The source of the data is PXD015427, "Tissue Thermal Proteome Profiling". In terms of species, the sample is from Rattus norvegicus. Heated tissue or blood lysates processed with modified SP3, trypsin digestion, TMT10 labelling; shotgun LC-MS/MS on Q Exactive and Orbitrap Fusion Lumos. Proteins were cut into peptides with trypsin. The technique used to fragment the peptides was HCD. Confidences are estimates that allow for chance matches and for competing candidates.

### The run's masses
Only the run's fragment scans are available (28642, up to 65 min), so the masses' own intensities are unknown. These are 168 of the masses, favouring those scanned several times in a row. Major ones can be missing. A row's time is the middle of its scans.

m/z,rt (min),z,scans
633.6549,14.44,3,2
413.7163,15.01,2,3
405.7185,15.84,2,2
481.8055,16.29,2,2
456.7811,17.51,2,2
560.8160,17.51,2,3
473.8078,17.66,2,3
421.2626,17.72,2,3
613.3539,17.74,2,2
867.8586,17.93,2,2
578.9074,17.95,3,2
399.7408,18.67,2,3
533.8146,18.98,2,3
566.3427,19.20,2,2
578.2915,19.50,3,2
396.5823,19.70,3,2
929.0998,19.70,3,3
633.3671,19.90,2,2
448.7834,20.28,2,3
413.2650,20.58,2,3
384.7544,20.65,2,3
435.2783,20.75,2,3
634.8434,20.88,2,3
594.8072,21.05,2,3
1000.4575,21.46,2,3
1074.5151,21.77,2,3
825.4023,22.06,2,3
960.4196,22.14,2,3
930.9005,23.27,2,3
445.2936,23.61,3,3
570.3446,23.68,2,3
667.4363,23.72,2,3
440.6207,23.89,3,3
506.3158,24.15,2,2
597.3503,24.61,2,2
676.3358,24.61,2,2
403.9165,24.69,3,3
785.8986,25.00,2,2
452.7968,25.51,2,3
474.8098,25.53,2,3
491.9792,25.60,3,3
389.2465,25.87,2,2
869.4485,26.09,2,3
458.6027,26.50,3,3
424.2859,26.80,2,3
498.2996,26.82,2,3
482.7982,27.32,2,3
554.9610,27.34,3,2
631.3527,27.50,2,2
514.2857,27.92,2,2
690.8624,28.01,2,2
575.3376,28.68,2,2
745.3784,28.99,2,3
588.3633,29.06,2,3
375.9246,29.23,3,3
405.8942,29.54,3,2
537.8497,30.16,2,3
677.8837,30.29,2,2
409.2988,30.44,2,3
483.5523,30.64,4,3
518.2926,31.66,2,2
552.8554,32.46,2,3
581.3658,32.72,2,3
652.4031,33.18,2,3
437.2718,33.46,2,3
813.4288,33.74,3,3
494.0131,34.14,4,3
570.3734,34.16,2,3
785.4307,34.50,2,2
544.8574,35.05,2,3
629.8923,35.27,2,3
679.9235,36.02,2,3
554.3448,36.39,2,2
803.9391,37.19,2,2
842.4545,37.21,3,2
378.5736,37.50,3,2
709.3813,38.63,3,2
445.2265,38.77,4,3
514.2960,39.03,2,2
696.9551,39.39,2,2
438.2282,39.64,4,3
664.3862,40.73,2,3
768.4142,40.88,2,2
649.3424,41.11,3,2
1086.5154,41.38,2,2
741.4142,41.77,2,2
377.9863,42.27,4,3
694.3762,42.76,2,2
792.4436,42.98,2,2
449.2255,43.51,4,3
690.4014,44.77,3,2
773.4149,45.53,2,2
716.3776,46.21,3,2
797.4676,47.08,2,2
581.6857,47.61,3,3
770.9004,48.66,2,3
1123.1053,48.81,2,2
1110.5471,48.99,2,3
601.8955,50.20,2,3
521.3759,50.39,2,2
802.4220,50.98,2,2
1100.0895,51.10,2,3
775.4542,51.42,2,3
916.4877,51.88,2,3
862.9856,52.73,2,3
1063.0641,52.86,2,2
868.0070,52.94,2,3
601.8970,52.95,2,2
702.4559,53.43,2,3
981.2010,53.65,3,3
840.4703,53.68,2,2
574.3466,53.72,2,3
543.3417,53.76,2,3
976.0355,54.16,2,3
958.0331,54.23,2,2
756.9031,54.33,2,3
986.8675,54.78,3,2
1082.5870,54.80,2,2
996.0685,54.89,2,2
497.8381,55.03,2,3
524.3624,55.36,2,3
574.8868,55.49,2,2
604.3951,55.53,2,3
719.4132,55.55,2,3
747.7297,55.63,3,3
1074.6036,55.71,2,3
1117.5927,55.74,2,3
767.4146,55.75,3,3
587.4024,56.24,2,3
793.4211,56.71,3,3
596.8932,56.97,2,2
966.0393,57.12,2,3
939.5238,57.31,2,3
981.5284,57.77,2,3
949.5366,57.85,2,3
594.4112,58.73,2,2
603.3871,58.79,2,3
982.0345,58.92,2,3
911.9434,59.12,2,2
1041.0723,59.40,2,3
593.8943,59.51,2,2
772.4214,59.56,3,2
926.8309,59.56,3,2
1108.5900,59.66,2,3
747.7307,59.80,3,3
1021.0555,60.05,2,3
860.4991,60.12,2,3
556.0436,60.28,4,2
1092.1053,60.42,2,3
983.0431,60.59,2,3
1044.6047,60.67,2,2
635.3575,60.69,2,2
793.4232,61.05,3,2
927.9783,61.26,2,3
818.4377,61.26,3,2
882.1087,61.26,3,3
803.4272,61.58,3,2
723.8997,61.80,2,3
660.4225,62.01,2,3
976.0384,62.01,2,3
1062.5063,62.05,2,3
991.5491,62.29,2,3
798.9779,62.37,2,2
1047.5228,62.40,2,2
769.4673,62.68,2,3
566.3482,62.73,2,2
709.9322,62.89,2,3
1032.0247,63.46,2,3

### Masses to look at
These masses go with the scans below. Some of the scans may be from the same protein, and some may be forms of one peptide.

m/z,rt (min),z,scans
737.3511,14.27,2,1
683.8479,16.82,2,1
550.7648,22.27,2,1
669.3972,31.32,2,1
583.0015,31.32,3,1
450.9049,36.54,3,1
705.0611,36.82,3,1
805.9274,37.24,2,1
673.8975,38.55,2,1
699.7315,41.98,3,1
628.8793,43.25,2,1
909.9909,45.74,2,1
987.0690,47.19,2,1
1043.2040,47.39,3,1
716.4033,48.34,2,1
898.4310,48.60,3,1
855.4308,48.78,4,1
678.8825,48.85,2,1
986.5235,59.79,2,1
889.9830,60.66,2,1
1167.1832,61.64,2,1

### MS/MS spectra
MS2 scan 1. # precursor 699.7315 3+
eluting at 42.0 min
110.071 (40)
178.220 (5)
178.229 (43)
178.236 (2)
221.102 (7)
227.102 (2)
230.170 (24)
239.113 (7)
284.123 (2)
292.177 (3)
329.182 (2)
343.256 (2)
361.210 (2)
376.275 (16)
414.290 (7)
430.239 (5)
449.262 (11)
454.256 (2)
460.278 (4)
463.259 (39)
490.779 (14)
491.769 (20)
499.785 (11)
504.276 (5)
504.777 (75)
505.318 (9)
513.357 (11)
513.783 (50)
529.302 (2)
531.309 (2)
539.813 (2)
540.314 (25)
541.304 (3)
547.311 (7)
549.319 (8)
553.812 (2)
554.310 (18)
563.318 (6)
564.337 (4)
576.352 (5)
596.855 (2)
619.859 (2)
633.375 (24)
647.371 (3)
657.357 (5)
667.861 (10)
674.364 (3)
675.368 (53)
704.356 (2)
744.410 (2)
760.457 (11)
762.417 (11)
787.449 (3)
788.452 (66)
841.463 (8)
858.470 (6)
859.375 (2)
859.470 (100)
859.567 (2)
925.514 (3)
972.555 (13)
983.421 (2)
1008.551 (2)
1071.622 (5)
Labelled peaks: 376.28 -> y1, 505.32 -> y2, 576.35 -> y3, 633.38 -> y4, 762.42 -> y5, 859.47 -> y6, 430.24 -> y6²⁺, 972.56 -> y7, 1071.62 -> y8, 361.21 -> b1, 460.28 -> b2, 547.31 -> b3, 675.37 -> b4, 788.45 -> b5, 925.51 -> b6, 463.26 -> b6²⁺, 513.78 -> b7²⁺, 563.32 -> b8²⁺, 619.86 -> b9²⁺, 744.41 -> y5-H2O, 841.46 -> y6-H2O, 529.30 -> b3-H2O, 657.36 -> b4-H2O, 454.26 -> b6-H2O²⁺, 1008.55 -> b7-H2O, 504.78 -> b7-H2O²⁺, 554.31 -> b8-H2O²⁺, 647.37 -> a4, 760.46 -> a5, 221.10 -> internal-HT-H2O, 227.10 -> internal-PE, 239.11 -> internal-HT, 284.12 -> internal-PEG, 329.18 -> internal-SQI, 110.07 -> imm(H), 230.17 -> cleaved tag
Peptide: (tmt)-MVSQIHTVIPEGAEK(tmt)
Conf.: 0.99

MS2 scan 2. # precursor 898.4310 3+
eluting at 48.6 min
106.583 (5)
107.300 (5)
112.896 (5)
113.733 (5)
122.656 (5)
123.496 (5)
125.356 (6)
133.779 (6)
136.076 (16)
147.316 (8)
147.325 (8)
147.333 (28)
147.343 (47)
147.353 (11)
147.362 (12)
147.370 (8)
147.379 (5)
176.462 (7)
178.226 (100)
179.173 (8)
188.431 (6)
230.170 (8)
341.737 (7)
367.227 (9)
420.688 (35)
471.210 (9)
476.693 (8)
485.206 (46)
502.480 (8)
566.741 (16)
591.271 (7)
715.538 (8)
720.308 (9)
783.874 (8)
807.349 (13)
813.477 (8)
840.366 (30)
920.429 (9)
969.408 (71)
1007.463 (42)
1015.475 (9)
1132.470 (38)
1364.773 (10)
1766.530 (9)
Labelled peaks: 591.27 -> y5, 720.31 -> y6, 807.35 -> y7, 920.43 -> y8, 1007.46 -> y9, 367.23 -> b1, 840.37 -> b5, 420.69 -> b5²⁺, 969.41 -> b6, 485.21 -> b6²⁺, 1132.47 -> b7, 566.74 -> b7²⁺, 476.69 -> b6-NH3²⁺, 136.08 -> imm(Y), 230.17 -> cleaved tag
Peptide: (tmt)-HEDNDEYLLNTLSLSEGETER
Conf.: 0.90

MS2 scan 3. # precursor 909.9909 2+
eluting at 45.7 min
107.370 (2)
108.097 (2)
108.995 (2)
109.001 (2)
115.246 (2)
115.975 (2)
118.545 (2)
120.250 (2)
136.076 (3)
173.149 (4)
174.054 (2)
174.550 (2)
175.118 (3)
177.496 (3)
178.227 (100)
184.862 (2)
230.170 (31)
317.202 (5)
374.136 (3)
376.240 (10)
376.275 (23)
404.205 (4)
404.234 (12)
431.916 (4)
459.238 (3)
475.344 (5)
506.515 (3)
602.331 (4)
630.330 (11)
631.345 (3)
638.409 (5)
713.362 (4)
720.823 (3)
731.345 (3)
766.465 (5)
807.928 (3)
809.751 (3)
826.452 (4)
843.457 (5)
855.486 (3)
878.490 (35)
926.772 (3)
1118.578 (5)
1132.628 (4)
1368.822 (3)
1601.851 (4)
Labelled peaks: 376.28 -> y1, 475.34 -> y2, 638.41 -> y3, 766.47 -> y4, 317.20 -> b1, 404.23 -> b2, 630.33 -> b4, 713.36 -> b5-CH4SO, 826.45 -> b6-CH4SO, 376.24 -> a2, 602.33 -> a4, 374.14 -> internal-PEM(ox), 136.08 -> imm(Y), 230.17 -> cleaved tag
Peptide: (tmt)-SSPEM(ox)LYQYVK(tmt)
Conf.: 0.99

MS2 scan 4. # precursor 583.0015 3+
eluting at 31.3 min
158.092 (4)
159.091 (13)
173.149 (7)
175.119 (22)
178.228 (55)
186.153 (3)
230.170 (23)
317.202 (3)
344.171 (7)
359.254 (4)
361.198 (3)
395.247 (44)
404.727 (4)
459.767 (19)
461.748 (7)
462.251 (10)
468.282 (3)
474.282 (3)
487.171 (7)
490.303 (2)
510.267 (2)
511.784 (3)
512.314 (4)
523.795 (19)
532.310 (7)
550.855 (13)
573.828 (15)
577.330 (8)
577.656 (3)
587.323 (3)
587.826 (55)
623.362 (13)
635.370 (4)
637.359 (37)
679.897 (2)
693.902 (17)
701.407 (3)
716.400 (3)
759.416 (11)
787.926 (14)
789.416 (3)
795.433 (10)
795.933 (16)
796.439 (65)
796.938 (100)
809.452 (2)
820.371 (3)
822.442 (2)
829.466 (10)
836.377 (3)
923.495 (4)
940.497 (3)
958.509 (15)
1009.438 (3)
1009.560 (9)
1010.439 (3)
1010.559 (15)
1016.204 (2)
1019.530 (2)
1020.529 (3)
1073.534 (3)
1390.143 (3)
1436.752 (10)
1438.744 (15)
Labelled peaks: 175.12 -> y1, 361.20 -> y2, 474.28 -> y3, 701.41 -> y5, 829.47 -> y6, 958.51 -> y7, 1073.53 -> y8, 317.20 -> b1, 395.25 -> b3²⁺, 459.77 -> b4²⁺, 523.80 -> b5²⁺, 587.83 -> b6²⁺, 637.36 -> b7²⁺, 693.90 -> b8²⁺, 158.09 -> y1-NH3, 344.17 -> y2-NH3, 940.50 -> y7-H2O, 577.33 -> precursor-NH3³⁺, 159.09 -> imm(W), 230.17 -> cleaved tag
Peptide: (tmt)-SK(tmt)DEQQVIWR
Conf.: 0.99

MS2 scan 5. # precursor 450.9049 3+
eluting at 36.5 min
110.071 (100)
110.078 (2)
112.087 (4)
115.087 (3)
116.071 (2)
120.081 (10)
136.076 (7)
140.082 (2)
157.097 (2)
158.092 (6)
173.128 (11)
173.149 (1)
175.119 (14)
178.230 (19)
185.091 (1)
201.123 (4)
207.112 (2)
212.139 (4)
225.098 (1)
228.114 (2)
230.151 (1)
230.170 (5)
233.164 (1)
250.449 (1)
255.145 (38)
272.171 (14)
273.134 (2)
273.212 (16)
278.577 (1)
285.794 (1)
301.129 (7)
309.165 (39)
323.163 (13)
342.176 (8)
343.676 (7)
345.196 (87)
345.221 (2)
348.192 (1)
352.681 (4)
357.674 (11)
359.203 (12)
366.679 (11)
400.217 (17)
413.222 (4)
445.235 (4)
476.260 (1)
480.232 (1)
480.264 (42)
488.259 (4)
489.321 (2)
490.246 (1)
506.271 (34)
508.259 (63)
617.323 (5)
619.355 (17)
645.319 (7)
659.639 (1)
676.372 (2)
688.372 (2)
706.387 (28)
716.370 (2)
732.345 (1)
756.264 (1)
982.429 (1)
Labelled peaks: 175.12 -> y1, 272.17 -> y2, 359.20 -> y3, 506.27 -> y4, 619.36 -> y5, 706.39 -> y6, 345.20 -> b1, 508.26 -> b2, 645.32 -> b3, 323.16 -> b3²⁺, 732.35 -> b4, 366.68 -> b4²⁺, 158.09 -> y1-NH3, 255.15 -> y2-NH3, 342.18 -> y3-NH3, 488.26 -> y4-H2O, 688.37 -> y6-H2O, 413.22 -> y7-H2O²⁺, 490.25 -> b2-H2O, 357.67 -> b4-H2O²⁺, 480.26 -> a2, 617.32 -> a3, 157.10 -> internal-SP-CO, 173.13 -> internal-SL-CO, 185.09 -> internal-SP, 201.12 -> internal-SL, 225.10 -> internal-HS, 273.13 -> internal-YH-CO, 301.13 -> internal-YH, 348.19 -> internal-SLF, 110.07 -> imm(H), 112.09 -> imm(R-NH3), 120.08 -> imm(F), 136.08 -> imm(Y), 230.17 -> cleaved tag
Peptide: (tmt)-DYHSLFSPR
Conf.: 0.99

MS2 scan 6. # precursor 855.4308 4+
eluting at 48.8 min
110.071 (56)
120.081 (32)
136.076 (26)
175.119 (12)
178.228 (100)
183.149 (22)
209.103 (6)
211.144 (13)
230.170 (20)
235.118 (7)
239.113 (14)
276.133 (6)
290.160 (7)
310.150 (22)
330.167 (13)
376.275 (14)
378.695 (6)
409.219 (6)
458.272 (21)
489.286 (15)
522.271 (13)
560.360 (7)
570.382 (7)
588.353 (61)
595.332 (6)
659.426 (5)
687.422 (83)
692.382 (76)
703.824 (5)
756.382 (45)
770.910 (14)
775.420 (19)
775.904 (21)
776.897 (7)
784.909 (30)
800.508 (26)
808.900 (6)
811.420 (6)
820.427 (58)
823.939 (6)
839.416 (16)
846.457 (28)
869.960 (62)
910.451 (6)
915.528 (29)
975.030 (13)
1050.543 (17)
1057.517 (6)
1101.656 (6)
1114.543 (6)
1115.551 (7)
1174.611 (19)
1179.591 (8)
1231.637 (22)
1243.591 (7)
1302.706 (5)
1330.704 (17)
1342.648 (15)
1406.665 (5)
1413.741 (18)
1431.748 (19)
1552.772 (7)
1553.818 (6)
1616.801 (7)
Labelled peaks: 175.12 -> y1, 522.27 -> y4, 330.17 -> y5²⁺, 756.38 -> y6, 378.70 -> y6²⁺, 489.29 -> b3, 588.35 -> b4, 687.42 -> b5, 800.51 -> b6, 915.53 -> b7, 1174.61 -> b10, 1231.64 -> b11, 1330.70 -> b12, 1431.75 -> b13, 784.91 -> b14²⁺, 820.43 -> b15²⁺, 869.96 -> b16²⁺, 975.03 -> b18²⁺, 458.27 -> y4-CH4SO, 595.33 -> y5-CH4SO, 692.38 -> y6-CH4SO, 839.42 -> y7-CH4SO, 910.45 -> y8-CH4SO, 1057.52 -> y9-CH4SO, 1114.54 -> y20-NH3²⁺, 1243.59 -> y23-H2O²⁺, 1413.74 -> b13-H2O, 775.90 -> b14-H2O²⁺, 811.42 -> b15-H2O²⁺, 560.36 -> a4, 659.43 -> a5, 1302.71 -> a12, 183.15 -> internal-PI-CO, 209.10 -> internal-HA, 211.14 -> internal-PI, 235.12 -> internal-PH, 239.11 -> internal-TH, 276.13 -> internal-GFA, 310.15 -> internal-THA, 409.22 -> internal-VTHA, 110.07 -> imm(H), 120.08 -> imm(F), 136.08 -> imm(Y), 230.17 -> cleaved tag
Peptide: (tmt)-TTGVVLDSGDGVTHAVPIYEGFAM(ox)PHSIM(ox)R
Conf.: 0.99

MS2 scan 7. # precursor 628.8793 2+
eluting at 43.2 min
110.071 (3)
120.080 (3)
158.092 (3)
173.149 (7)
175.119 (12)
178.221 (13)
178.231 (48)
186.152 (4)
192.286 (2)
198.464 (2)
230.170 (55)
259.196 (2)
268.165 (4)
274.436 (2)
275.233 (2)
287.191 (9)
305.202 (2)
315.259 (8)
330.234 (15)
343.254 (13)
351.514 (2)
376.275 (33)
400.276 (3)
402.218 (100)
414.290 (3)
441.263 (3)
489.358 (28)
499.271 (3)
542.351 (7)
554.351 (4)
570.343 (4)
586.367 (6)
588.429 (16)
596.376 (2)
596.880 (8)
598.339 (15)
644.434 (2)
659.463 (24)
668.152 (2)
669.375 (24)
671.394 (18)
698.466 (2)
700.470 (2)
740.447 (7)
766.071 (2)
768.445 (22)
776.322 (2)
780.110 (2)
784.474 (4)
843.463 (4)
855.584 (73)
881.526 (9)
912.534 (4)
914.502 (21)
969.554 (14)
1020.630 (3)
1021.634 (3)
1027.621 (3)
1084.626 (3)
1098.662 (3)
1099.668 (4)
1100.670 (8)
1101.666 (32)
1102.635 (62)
Labelled peaks: 175.12 -> y1, 586.37 -> y5, 843.46 -> y7, 914.50 -> y8, 343.25 -> b1, 414.29 -> b2, 542.35 -> b3, 671.39 -> b4, 784.47 -> b5, 912.53 -> b6, 969.55 -> b7, 158.09 -> y1-NH3, 315.26 -> a1, 230.17 -> cleaved tag
Peptide: (tmt)-LAQELQGIR
Conf.: 0.90
Probable second peptide in the scan: (tmt)-GDPVAVLK(tmt) [z=2] - 376.28 -> y1, 402.22 -> b2, 489.36 -> y2, 499.27 -> b3, 588.43 -> y3, 598.34 -> b4, 659.46 -> y4, 669.38 -> b5, 768.45 -> b6, 855.58 -> y6, 881.53 -> b7

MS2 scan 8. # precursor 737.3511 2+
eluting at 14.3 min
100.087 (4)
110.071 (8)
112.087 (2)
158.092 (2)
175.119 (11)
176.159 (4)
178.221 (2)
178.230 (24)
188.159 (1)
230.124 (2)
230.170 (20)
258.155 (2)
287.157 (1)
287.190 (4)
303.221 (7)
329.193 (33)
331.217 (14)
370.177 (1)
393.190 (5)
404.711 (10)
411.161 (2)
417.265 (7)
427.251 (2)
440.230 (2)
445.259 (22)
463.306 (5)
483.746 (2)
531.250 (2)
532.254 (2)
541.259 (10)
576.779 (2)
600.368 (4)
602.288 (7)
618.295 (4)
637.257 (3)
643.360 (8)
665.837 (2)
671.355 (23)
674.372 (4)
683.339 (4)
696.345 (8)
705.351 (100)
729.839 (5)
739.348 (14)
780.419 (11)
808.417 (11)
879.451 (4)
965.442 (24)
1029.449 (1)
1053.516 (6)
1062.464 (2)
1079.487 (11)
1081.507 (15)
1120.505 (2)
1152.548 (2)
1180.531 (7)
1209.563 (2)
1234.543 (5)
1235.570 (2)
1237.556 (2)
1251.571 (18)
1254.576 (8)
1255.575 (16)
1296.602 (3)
Labelled peaks: 175.12 -> y1, 393.19 -> y3, 1029.45 -> y9, 331.22 -> b1, 445.26 -> b2, 671.36 -> b4, 808.42 -> b5, 404.71 -> b5²⁺, 879.45 -> b6, 440.23 -> b6²⁺, 483.75 -> b7²⁺, 1081.51 -> b8, 541.26 -> b8²⁺, 1152.55 -> b9, 576.78 -> b9²⁺, 158.09 -> y1-NH3, 258.16 -> y2-CH4SO, 329.19 -> y3-CH4SO, 531.25 -> y5-CH4SO, 602.29 -> y6-CH4SO, 739.35 -> y7-CH4SO, 965.44 -> y9-CH4SO, 1079.49 -> y10-CH4SO, 427.25 -> b2-H2O, 532.25 -> b8-H2O²⁺, 303.22 -> a1, 417.27 -> a2, 643.36 -> a4, 780.42 -> a5, 1053.52 -> a8, 705.35 -> precursor-CH4SO²⁺, 411.16 -> internal-HASD, 637.26 -> internal-PEHASD, 110.07 -> imm(H), 112.09 -> imm(R-NH3), 230.17 -> cleaved tag
Peptide: (tmt)-TNPEHASDAM(ox)R
Conf.: 0.99

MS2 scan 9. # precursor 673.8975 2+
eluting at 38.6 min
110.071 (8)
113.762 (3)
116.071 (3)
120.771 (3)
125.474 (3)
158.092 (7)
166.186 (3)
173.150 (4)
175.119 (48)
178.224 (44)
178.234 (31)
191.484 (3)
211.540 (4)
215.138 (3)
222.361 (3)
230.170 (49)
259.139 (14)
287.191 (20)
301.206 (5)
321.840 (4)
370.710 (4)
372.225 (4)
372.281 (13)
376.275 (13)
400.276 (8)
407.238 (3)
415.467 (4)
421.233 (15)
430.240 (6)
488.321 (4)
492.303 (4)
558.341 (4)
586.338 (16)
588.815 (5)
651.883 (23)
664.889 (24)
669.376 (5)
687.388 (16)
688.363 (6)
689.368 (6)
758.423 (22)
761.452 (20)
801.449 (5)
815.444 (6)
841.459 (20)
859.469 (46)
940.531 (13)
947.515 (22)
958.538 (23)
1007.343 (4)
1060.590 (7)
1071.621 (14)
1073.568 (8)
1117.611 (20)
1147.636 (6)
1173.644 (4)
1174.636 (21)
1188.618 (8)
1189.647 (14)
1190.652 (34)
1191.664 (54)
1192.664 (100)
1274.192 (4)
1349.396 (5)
Labelled peaks: 175.12 -> y1, 488.32 -> y4, 761.45 -> y7, 947.52 -> y9, 1060.59 -> y10, 287.19 -> b1, 400.28 -> b2, 586.34 -> b4, 687.39 -> b5, 758.42 -> b6, 859.47 -> b7, 958.54 -> b8, 1071.62 -> b9, 158.09 -> y1-NH3, 259.14 -> y2-NH3, 372.23 -> y3-NH3, 669.38 -> b5-H2O, 841.46 -> b7-H2O, 940.53 -> b8-H2O, 372.28 -> a2, 558.34 -> a4, 664.89 -> precursor-H2O²⁺, 230.17 -> cleaved tag
Peptide: (tmt)-GLGETATVLTR
Conf.: 0.99

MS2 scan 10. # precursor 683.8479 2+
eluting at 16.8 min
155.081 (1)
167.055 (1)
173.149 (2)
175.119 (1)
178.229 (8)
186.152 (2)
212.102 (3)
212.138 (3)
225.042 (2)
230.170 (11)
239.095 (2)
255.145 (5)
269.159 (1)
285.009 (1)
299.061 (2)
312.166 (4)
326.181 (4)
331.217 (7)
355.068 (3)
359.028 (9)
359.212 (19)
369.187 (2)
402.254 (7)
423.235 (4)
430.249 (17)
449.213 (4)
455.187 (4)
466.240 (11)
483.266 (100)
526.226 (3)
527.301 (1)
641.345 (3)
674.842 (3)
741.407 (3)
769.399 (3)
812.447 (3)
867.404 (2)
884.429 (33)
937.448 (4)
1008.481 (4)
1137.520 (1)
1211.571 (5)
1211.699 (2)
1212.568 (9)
Labelled peaks: 175.12 -> y1, 483.27 -> y5, 937.45 -> y9, 1008.48 -> y10, 359.21 -> b1, 430.25 -> b2, 527.30 -> b3, 641.35 -> b4, 769.40 -> b5, 884.43 -> b6, 255.15 -> y2-NH3, 312.17 -> y3-NH3, 369.19 -> y4-NH3, 466.24 -> y5-NH3, 867.40 -> b6-NH3, 331.22 -> a1, 402.25 -> a2, 741.41 -> a5, 674.84 -> precursor-H2O²⁺, 155.08 -> internal-PG, 212.10 -> internal-PN, 455.19 -> internal-PNQD, 230.17 -> cleaved tag
Peptide: (tmt)-EAPNQDPGGPR
Conf.: 0.99

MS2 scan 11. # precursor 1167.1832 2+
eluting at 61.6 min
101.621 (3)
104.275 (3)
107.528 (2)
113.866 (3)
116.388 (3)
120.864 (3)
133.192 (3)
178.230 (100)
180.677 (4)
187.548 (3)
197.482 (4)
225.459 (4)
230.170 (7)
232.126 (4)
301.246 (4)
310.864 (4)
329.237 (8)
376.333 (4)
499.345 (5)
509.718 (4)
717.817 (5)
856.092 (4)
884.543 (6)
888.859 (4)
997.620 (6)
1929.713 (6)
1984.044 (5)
Labelled peaks: 329.24 -> b1, 499.35 -> b3, 884.54 -> b7, 997.62 -> b8, 301.25 -> a1, 230.17 -> cleaved tag
Peptide: (tmt)-VIGQSAVLPC(cam)VASGLPAPVIR
Conf.: 0.60

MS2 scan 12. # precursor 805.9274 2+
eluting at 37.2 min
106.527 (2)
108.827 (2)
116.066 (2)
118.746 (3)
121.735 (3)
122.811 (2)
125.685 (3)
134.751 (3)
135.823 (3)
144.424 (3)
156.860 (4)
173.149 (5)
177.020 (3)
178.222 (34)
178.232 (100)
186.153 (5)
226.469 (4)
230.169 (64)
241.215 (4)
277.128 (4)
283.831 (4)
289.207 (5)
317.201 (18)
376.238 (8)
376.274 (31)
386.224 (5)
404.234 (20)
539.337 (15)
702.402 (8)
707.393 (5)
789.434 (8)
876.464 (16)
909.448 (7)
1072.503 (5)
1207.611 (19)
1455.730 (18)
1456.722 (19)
Labelled peaks: 376.27 -> y1, 539.34 -> y2, 702.40 -> y3, 789.43 -> y4, 876.46 -> y5, 1207.61 -> y8, 317.20 -> b1, 404.23 -> b2, 909.45 -> b7, 1072.50 -> b8, 386.22 -> b2-H2O, 289.21 -> a1, 376.24 -> a2, 230.17 -> cleaved tag
Peptide: (tmt)-SSPSFSSYYK(tmt)
Conf.: 0.99

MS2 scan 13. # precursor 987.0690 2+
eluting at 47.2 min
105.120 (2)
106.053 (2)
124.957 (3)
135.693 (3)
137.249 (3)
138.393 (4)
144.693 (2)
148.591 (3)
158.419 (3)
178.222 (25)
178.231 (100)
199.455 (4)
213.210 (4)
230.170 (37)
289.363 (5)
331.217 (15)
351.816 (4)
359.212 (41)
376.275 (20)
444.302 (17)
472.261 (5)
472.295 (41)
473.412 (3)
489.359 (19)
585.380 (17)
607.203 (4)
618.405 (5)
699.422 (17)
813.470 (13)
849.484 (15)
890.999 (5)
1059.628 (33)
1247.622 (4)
Labelled peaks: 376.28 -> y1, 489.36 -> y2, 618.41 -> y3, 849.48 -> y6, 1059.63 -> y8, 359.21 -> b1, 472.30 -> b2, 585.38 -> b3, 699.42 -> b4, 813.47 -> b5, 331.22 -> a1, 444.30 -> a2, 230.17 -> cleaved tag
Peptide: (tmt)-EIINNTPLGSSELK(tmt)
Conf.: 0.99

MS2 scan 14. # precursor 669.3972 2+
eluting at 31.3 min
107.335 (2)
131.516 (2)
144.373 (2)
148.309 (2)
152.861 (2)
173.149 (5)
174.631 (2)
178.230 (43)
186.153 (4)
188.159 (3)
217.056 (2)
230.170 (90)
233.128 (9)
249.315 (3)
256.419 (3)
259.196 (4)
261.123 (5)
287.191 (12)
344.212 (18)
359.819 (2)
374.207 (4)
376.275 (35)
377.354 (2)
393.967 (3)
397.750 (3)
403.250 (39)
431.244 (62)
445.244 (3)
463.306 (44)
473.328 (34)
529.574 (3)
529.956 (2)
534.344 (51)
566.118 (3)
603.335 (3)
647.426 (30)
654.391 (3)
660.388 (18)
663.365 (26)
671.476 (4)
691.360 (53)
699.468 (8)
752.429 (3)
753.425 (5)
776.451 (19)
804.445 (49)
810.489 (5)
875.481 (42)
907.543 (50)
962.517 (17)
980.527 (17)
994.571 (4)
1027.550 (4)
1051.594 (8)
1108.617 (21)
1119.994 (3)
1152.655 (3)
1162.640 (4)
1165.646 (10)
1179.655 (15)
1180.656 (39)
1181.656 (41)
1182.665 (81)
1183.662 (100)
Labelled peaks: 376.28 -> y1, 463.31 -> y2, 534.34 -> y3, 647.43 -> y4, 810.49 -> y5, 907.54 -> y6, 994.57 -> y7, 1051.59 -> y8, 287.19 -> b1, 344.21 -> b2, 431.24 -> b3, 691.36 -> b5, 804.45 -> b6, 875.48 -> b7, 962.52 -> b8, 259.20 -> a1, 403.25 -> a3, 663.37 -> a5, 776.45 -> a6, 660.39 -> precursor-H2O²⁺, 233.13 -> internal-PY-CO, 261.12 -> internal-PY, 374.21 -> internal-PYL, 445.24 -> internal-PYLA, 230.17 -> cleaved tag
Peptide: (tmt)-GGSPYLASK(tmt)
Conf.: 0.99

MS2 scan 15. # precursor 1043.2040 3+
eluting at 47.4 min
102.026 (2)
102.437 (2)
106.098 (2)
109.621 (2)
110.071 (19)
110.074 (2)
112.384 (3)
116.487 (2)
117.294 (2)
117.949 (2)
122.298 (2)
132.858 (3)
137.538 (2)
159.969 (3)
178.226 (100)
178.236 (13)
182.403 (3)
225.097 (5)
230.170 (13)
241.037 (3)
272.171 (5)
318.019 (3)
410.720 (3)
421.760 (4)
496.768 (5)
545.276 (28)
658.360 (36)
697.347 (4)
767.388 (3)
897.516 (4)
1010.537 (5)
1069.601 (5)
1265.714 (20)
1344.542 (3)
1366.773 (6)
Labelled peaks: 272.17 -> y2, 897.52 -> y9, 1069.60 -> y11, 1265.71 -> y13, 1366.77 -> y14, 545.28 -> b3, 658.36 -> b4, 1010.54 -> b8-CH4SO, 110.07 -> imm(H), 230.17 -> cleaved tag
Peptide: (tmt)-EADLPM(ox)TAASHSSAFTPVTAAASPVSLPR
Conf.: 0.90

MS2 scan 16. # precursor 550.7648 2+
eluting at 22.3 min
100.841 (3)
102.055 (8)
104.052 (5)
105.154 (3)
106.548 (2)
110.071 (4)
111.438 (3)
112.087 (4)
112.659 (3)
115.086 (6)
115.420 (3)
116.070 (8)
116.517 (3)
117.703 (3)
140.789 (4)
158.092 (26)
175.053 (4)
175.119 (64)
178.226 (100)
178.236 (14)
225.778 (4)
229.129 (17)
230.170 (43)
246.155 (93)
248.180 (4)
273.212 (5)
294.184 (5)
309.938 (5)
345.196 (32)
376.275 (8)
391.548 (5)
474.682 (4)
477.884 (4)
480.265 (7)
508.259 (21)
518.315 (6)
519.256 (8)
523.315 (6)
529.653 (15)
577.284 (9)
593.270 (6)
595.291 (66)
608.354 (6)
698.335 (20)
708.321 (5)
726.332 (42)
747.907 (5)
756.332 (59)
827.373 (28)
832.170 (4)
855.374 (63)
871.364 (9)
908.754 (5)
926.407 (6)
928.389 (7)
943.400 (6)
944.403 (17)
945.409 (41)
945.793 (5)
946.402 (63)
Labelled peaks: 175.12 -> y1, 246.16 -> y2, 593.27 -> y5, 756.33 -> y6, 345.20 -> b1, 508.26 -> b2, 595.29 -> b3, 726.33 -> b4, 855.37 -> b5, 926.41 -> b6, 158.09 -> y1-NH3, 229.13 -> y2-NH3, 577.28 -> b3-H2O, 708.32 -> b4-H2O, 480.27 -> a2, 698.34 -> a4, 827.37 -> a5, 102.06 -> imm(E), 104.05 -> imm(M), 112.09 -> imm(R-NH3), 230.17 -> cleaved tag
Peptide: (tmt)-DYSMEAR
Conf.: 0.98

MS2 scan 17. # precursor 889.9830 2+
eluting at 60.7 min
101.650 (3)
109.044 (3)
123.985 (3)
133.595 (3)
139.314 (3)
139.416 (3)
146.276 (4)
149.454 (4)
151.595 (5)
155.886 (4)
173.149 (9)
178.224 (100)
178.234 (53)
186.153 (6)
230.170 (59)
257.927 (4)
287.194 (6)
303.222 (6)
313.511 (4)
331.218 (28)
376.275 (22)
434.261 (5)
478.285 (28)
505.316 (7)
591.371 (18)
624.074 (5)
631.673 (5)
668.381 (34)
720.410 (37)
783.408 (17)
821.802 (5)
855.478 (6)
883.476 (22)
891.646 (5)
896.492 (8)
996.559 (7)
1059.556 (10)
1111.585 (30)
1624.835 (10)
Labelled peaks: 376.28 -> y1, 505.32 -> y2, 668.38 -> y3, 783.41 -> y4, 896.49 -> y5, 1059.56 -> y6, 331.22 -> b1, 478.29 -> b2, 591.37 -> b3, 720.41 -> b4, 883.48 -> b5, 996.56 -> b6, 1111.59 -> b7, 303.22 -> a1, 855.48 -> a5, 230.17 -> cleaved tag
Peptide: (tmt)-TFLEYLDYEK(tmt)
Conf.: 0.99

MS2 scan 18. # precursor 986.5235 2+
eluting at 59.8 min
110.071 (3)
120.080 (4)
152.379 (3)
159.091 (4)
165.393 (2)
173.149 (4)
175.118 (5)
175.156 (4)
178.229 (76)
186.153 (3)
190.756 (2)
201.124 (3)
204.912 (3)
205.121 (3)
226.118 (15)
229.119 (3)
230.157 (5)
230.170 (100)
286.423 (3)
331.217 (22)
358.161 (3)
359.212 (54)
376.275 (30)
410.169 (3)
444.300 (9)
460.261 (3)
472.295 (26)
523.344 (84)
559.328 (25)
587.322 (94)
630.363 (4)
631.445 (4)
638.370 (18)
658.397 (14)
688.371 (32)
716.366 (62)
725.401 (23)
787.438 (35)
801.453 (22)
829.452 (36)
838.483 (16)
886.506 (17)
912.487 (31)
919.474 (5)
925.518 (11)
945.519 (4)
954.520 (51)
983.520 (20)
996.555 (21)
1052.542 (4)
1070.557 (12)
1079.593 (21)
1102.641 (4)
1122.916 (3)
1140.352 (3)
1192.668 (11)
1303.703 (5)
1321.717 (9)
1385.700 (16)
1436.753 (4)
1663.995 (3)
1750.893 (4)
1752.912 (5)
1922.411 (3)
Labelled peaks: 376.28 -> y1, 523.34 -> y2, 638.37 -> y3, 725.40 -> y4, 838.48 -> y5, 925.52 -> y6, 996.56 -> y7, 359.21 -> b1, 472.30 -> b2, 587.32 -> b3, 716.37 -> b4, 829.45 -> b5, 1079.59 -> y8-CH4SO, 1192.67 -> y9-CH4SO, 1321.72 -> y10-CH4SO, 1436.75 -> y11-CH4SO, 912.49 -> b6-CH4SO, 983.52 -> b7-CH4SO, 1070.56 -> b8-CH4SO, 1385.70 -> b11-CH4SO, 331.22 -> a1, 444.30 -> a2, 559.33 -> a3, 688.37 -> a4, 801.45 -> a5, 954.52 -> precursor-CH4SO²⁺, 201.12 -> internal-SL, 229.12 -> internal-LD, 358.16 -> internal-LDE, 120.08 -> imm(F), 230.17 -> cleaved tag
Peptide: (tmt)-ELDELM(ox)ASLSDFK(tmt)
Conf.: 0.99

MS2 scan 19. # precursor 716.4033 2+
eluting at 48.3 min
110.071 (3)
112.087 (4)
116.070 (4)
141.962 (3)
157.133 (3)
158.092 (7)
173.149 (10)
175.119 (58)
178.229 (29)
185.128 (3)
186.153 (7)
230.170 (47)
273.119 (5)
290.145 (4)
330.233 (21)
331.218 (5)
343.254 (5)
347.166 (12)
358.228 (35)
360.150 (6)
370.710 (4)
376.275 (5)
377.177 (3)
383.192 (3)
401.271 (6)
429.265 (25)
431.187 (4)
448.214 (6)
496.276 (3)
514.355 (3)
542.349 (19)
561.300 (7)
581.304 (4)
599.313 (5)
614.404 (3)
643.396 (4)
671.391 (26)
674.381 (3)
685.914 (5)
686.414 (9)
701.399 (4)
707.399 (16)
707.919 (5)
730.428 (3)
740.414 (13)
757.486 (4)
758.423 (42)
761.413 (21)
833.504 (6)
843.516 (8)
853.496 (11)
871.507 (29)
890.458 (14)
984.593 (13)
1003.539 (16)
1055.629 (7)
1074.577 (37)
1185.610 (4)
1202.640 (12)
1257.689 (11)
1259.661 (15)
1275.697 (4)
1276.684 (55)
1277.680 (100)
Labelled peaks: 175.12 -> y1, 290.15 -> y2, 377.18 -> y3, 448.21 -> y4, 561.30 -> y5, 674.38 -> y6, 761.41 -> y7, 890.46 -> y8, 1003.54 -> y9, 1074.58 -> y10, 358.23 -> b1, 429.27 -> b2, 542.35 -> b3, 671.39 -> b4, 758.42 -> b5, 871.51 -> b6, 984.59 -> b7, 1055.63 -> b8, 1257.69 -> b10, 158.09 -> y1-NH3, 273.12 -> y2-NH3, 360.15 -> y3-NH3, 431.19 -> y4-NH3, 740.41 -> b5-H2O, 853.50 -> b6-H2O, 330.23 -> a1, 401.27 -> a2, 514.36 -> a3, 643.40 -> a4, 730.43 -> a5, 843.52 -> a6, 707.40 -> precursor-H2O²⁺, 157.13 -> internal-AL-CO, 185.13 -> internal-AL, 112.09 -> imm(R-NH3), 230.17 -> cleaved tag
Peptide: (tmt)-QALESILASDR
Conf.: 0.99

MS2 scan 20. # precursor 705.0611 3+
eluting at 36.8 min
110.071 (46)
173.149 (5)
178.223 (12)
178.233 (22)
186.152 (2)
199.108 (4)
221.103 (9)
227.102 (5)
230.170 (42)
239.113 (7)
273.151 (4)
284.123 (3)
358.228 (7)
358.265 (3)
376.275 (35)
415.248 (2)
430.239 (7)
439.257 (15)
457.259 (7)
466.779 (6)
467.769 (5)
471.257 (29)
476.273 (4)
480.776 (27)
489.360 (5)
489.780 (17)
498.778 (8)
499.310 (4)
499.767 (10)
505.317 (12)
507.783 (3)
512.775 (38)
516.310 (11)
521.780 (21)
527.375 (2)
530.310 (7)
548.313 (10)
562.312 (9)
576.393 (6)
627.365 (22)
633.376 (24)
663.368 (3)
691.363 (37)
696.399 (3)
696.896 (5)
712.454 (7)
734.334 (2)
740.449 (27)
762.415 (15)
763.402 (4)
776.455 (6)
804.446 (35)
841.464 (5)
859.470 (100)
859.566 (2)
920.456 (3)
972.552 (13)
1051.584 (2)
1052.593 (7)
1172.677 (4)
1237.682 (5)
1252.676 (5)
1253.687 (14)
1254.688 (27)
Against scan 1, the neutral mass is about 15.99 Da heavier. The peaks in common include scan 1's y1, y2, y4, y5, y6, y6²⁺ and y7. Moved by the same mass, divided by the ion's charge: scan 1's b2 to 476.27, b4 to 691.36, b5 to 804.45, b6²⁺ to 471.26, b7²⁺ to 521.78.
Labelled peaks: 376.28 -> y1, 505.32 -> y2, 633.38 -> y4, 762.42 -> y5, 859.47 -> y6, 430.24 -> y6²⁺, 972.55 -> y7, 1172.68 -> y9, 476.27 -> b2, 691.36 -> b4, 804.45 -> b5, 471.26 -> b6²⁺, 521.78 -> b7²⁺, 358.27 -> y1-H2O, 841.46 -> y6-H2O, 499.31 -> b3-CH4SO, 627.37 -> b4-CH4SO, 740.45 -> b5-CH4SO, 512.78 -> b7-H2O²⁺, 562.31 -> b8-H2O²⁺, 1237.68 -> b9-NH3, 663.37 -> a4, 776.46 -> a5, 199.11 -> internal-PE-CO, 221.10 -> internal-HT-H2O, 227.10 -> internal-PE, 239.11 -> internal-HT, 284.12 -> internal-PEG, 439.26 -> internal-VIPE, 110.07 -> imm(H), 230.17 -> cleaved tag
Peptide: (tmt)-M(ox)VSQIHTVIPEGAEK(tmt)
Conf.: 0.99

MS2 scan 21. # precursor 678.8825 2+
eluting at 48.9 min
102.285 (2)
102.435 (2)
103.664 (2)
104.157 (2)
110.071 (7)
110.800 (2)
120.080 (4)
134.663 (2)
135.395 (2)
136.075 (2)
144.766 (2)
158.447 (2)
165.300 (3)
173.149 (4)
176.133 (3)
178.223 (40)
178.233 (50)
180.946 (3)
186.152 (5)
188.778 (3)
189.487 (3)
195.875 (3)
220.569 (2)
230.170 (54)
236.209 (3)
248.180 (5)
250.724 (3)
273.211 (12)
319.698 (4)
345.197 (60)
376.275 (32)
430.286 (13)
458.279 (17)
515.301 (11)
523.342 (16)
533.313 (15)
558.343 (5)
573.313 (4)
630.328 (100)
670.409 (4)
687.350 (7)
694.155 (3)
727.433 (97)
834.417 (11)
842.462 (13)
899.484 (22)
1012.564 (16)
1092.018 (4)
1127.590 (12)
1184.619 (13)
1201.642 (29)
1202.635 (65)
Labelled peaks: 376.28 -> y1, 523.34 -> y2, 670.41 -> y3, 727.43 -> y4, 842.46 -> y5, 899.48 -> y6, 1012.56 -> y7, 345.20 -> b1, 458.28 -> b2, 515.30 -> b3, 630.33 -> b4, 687.35 -> b5, 834.42 -> b6, 430.29 -> a2, 120.08 -> imm(F), 230.17 -> cleaved tag
Peptide: (tmt)-DLGN(deam)GFFK(tmt)
Conf.: 0.99

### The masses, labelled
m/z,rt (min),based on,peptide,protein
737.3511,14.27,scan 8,(tmt)-TNPEHASDAM(ox)R,Rbm3
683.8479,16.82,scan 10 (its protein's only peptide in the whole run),(tmt)-EAPNQDPGGPR,Dus2 (rests on one peptide)
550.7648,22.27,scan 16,(tmt)-DYSMEAR,Ttc39d
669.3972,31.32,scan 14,(tmt)-GGSPYLASK(tmt),Dnajc15
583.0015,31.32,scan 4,(tmt)-SK(tmt)DEQQVIWR,Mrc1
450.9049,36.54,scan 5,(tmt)-DYHSLFSPR,Pxn
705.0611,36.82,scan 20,(tmt)-M(ox)VSQIHTVIPEGAEK(tmt),Mrc1
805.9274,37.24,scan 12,(tmt)-SSPSFSSYYK(tmt),Dnajc15
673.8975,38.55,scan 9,(tmt)-GLGETATVLTR,Dcaf1
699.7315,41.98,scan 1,(tmt)-MVSQIHTVIPEGAEK(tmt),Mrc1
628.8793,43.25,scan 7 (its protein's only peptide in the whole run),(tmt)-LAQELQGIR,Tnfaip2 (rests on one peptide)
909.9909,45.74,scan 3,(tmt)-SSPEM(ox)LYQYVK(tmt),Rpap3
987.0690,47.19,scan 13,(tmt)-EIINNTPLGSSELK(tmt),Iqcb1
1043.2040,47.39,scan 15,(tmt)-EADLPM(ox)TAASHSSAFTPVTAAASPVSLPR,Dcaf1
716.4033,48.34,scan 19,(tmt)-QALESILASDR,Rab3gap2
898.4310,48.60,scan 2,(tmt)-HEDNDEYLLNTLSLSEGETER,Ttc39d
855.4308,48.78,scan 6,(tmt)-TTGVVLDSGDGVTHAVPIYEGFAM(ox)PHSIM(ox)R,Actr1a
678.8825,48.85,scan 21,(tmt)-DLGN(deam)GFFK(tmt),Rpap3
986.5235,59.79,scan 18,(tmt)-ELDELM(ox)ASLSDFK(tmt),Pxn
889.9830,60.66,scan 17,(tmt)-TFLEYLDYEK(tmt),Rab3gap2
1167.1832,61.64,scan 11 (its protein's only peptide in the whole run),(tmt)-VIGQSAVLPC(cam)VASGLPAPVIR (uncertain),"Neo1, if the peptide is right (rests on one peptide)"

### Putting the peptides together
- Scans 1, 4 and 20: 2 peptides of Macrophage mannose receptor 1 (Mrc1, D3ZD31). These scans cover residues 495-509 and 699-708 of its 1463 residues.
- Scans 2 and 16: 2 peptides of Tetratricopeptide repeat domain 39D (Ttc39d, D4A7N7). These scans cover residues 7-27 and 581-587 of its 604 residues.
- Scans 3 and 21: 2 peptides of RNA polymerase II-associated protein 3 (Rpap3, Q68FQ7). These scans cover residues 287-294 and 554-564 of its 659 residues.
- Scans 5 and 18: 2 peptides of Paxillin (Pxn, Q66H76). These scans cover residues 294-306 and 403-411 of its 586 residues.
- Scans 9 and 15: 2 peptides of DDB1 and CUL4 associated factor 1 (Dcaf1, A0ABK0LL35). These scans cover residues 861-900 of its 1529 residues.
- Scans 12 and 14: 2 peptides of DnaJ heat shock protein family (Hsp40) member C15 (Dnajc15, A0A8I6ASF9). These scans cover residues 81-90 and 133-141 of its 156 residues.
- Scans 17 and 19: 2 peptides of Rab3 GTPase-activating protein non-catalytic subunit (Rab3gap2, Q5U1Z0). These scans cover residues 591-601 and 710-719 of its 1386 residues.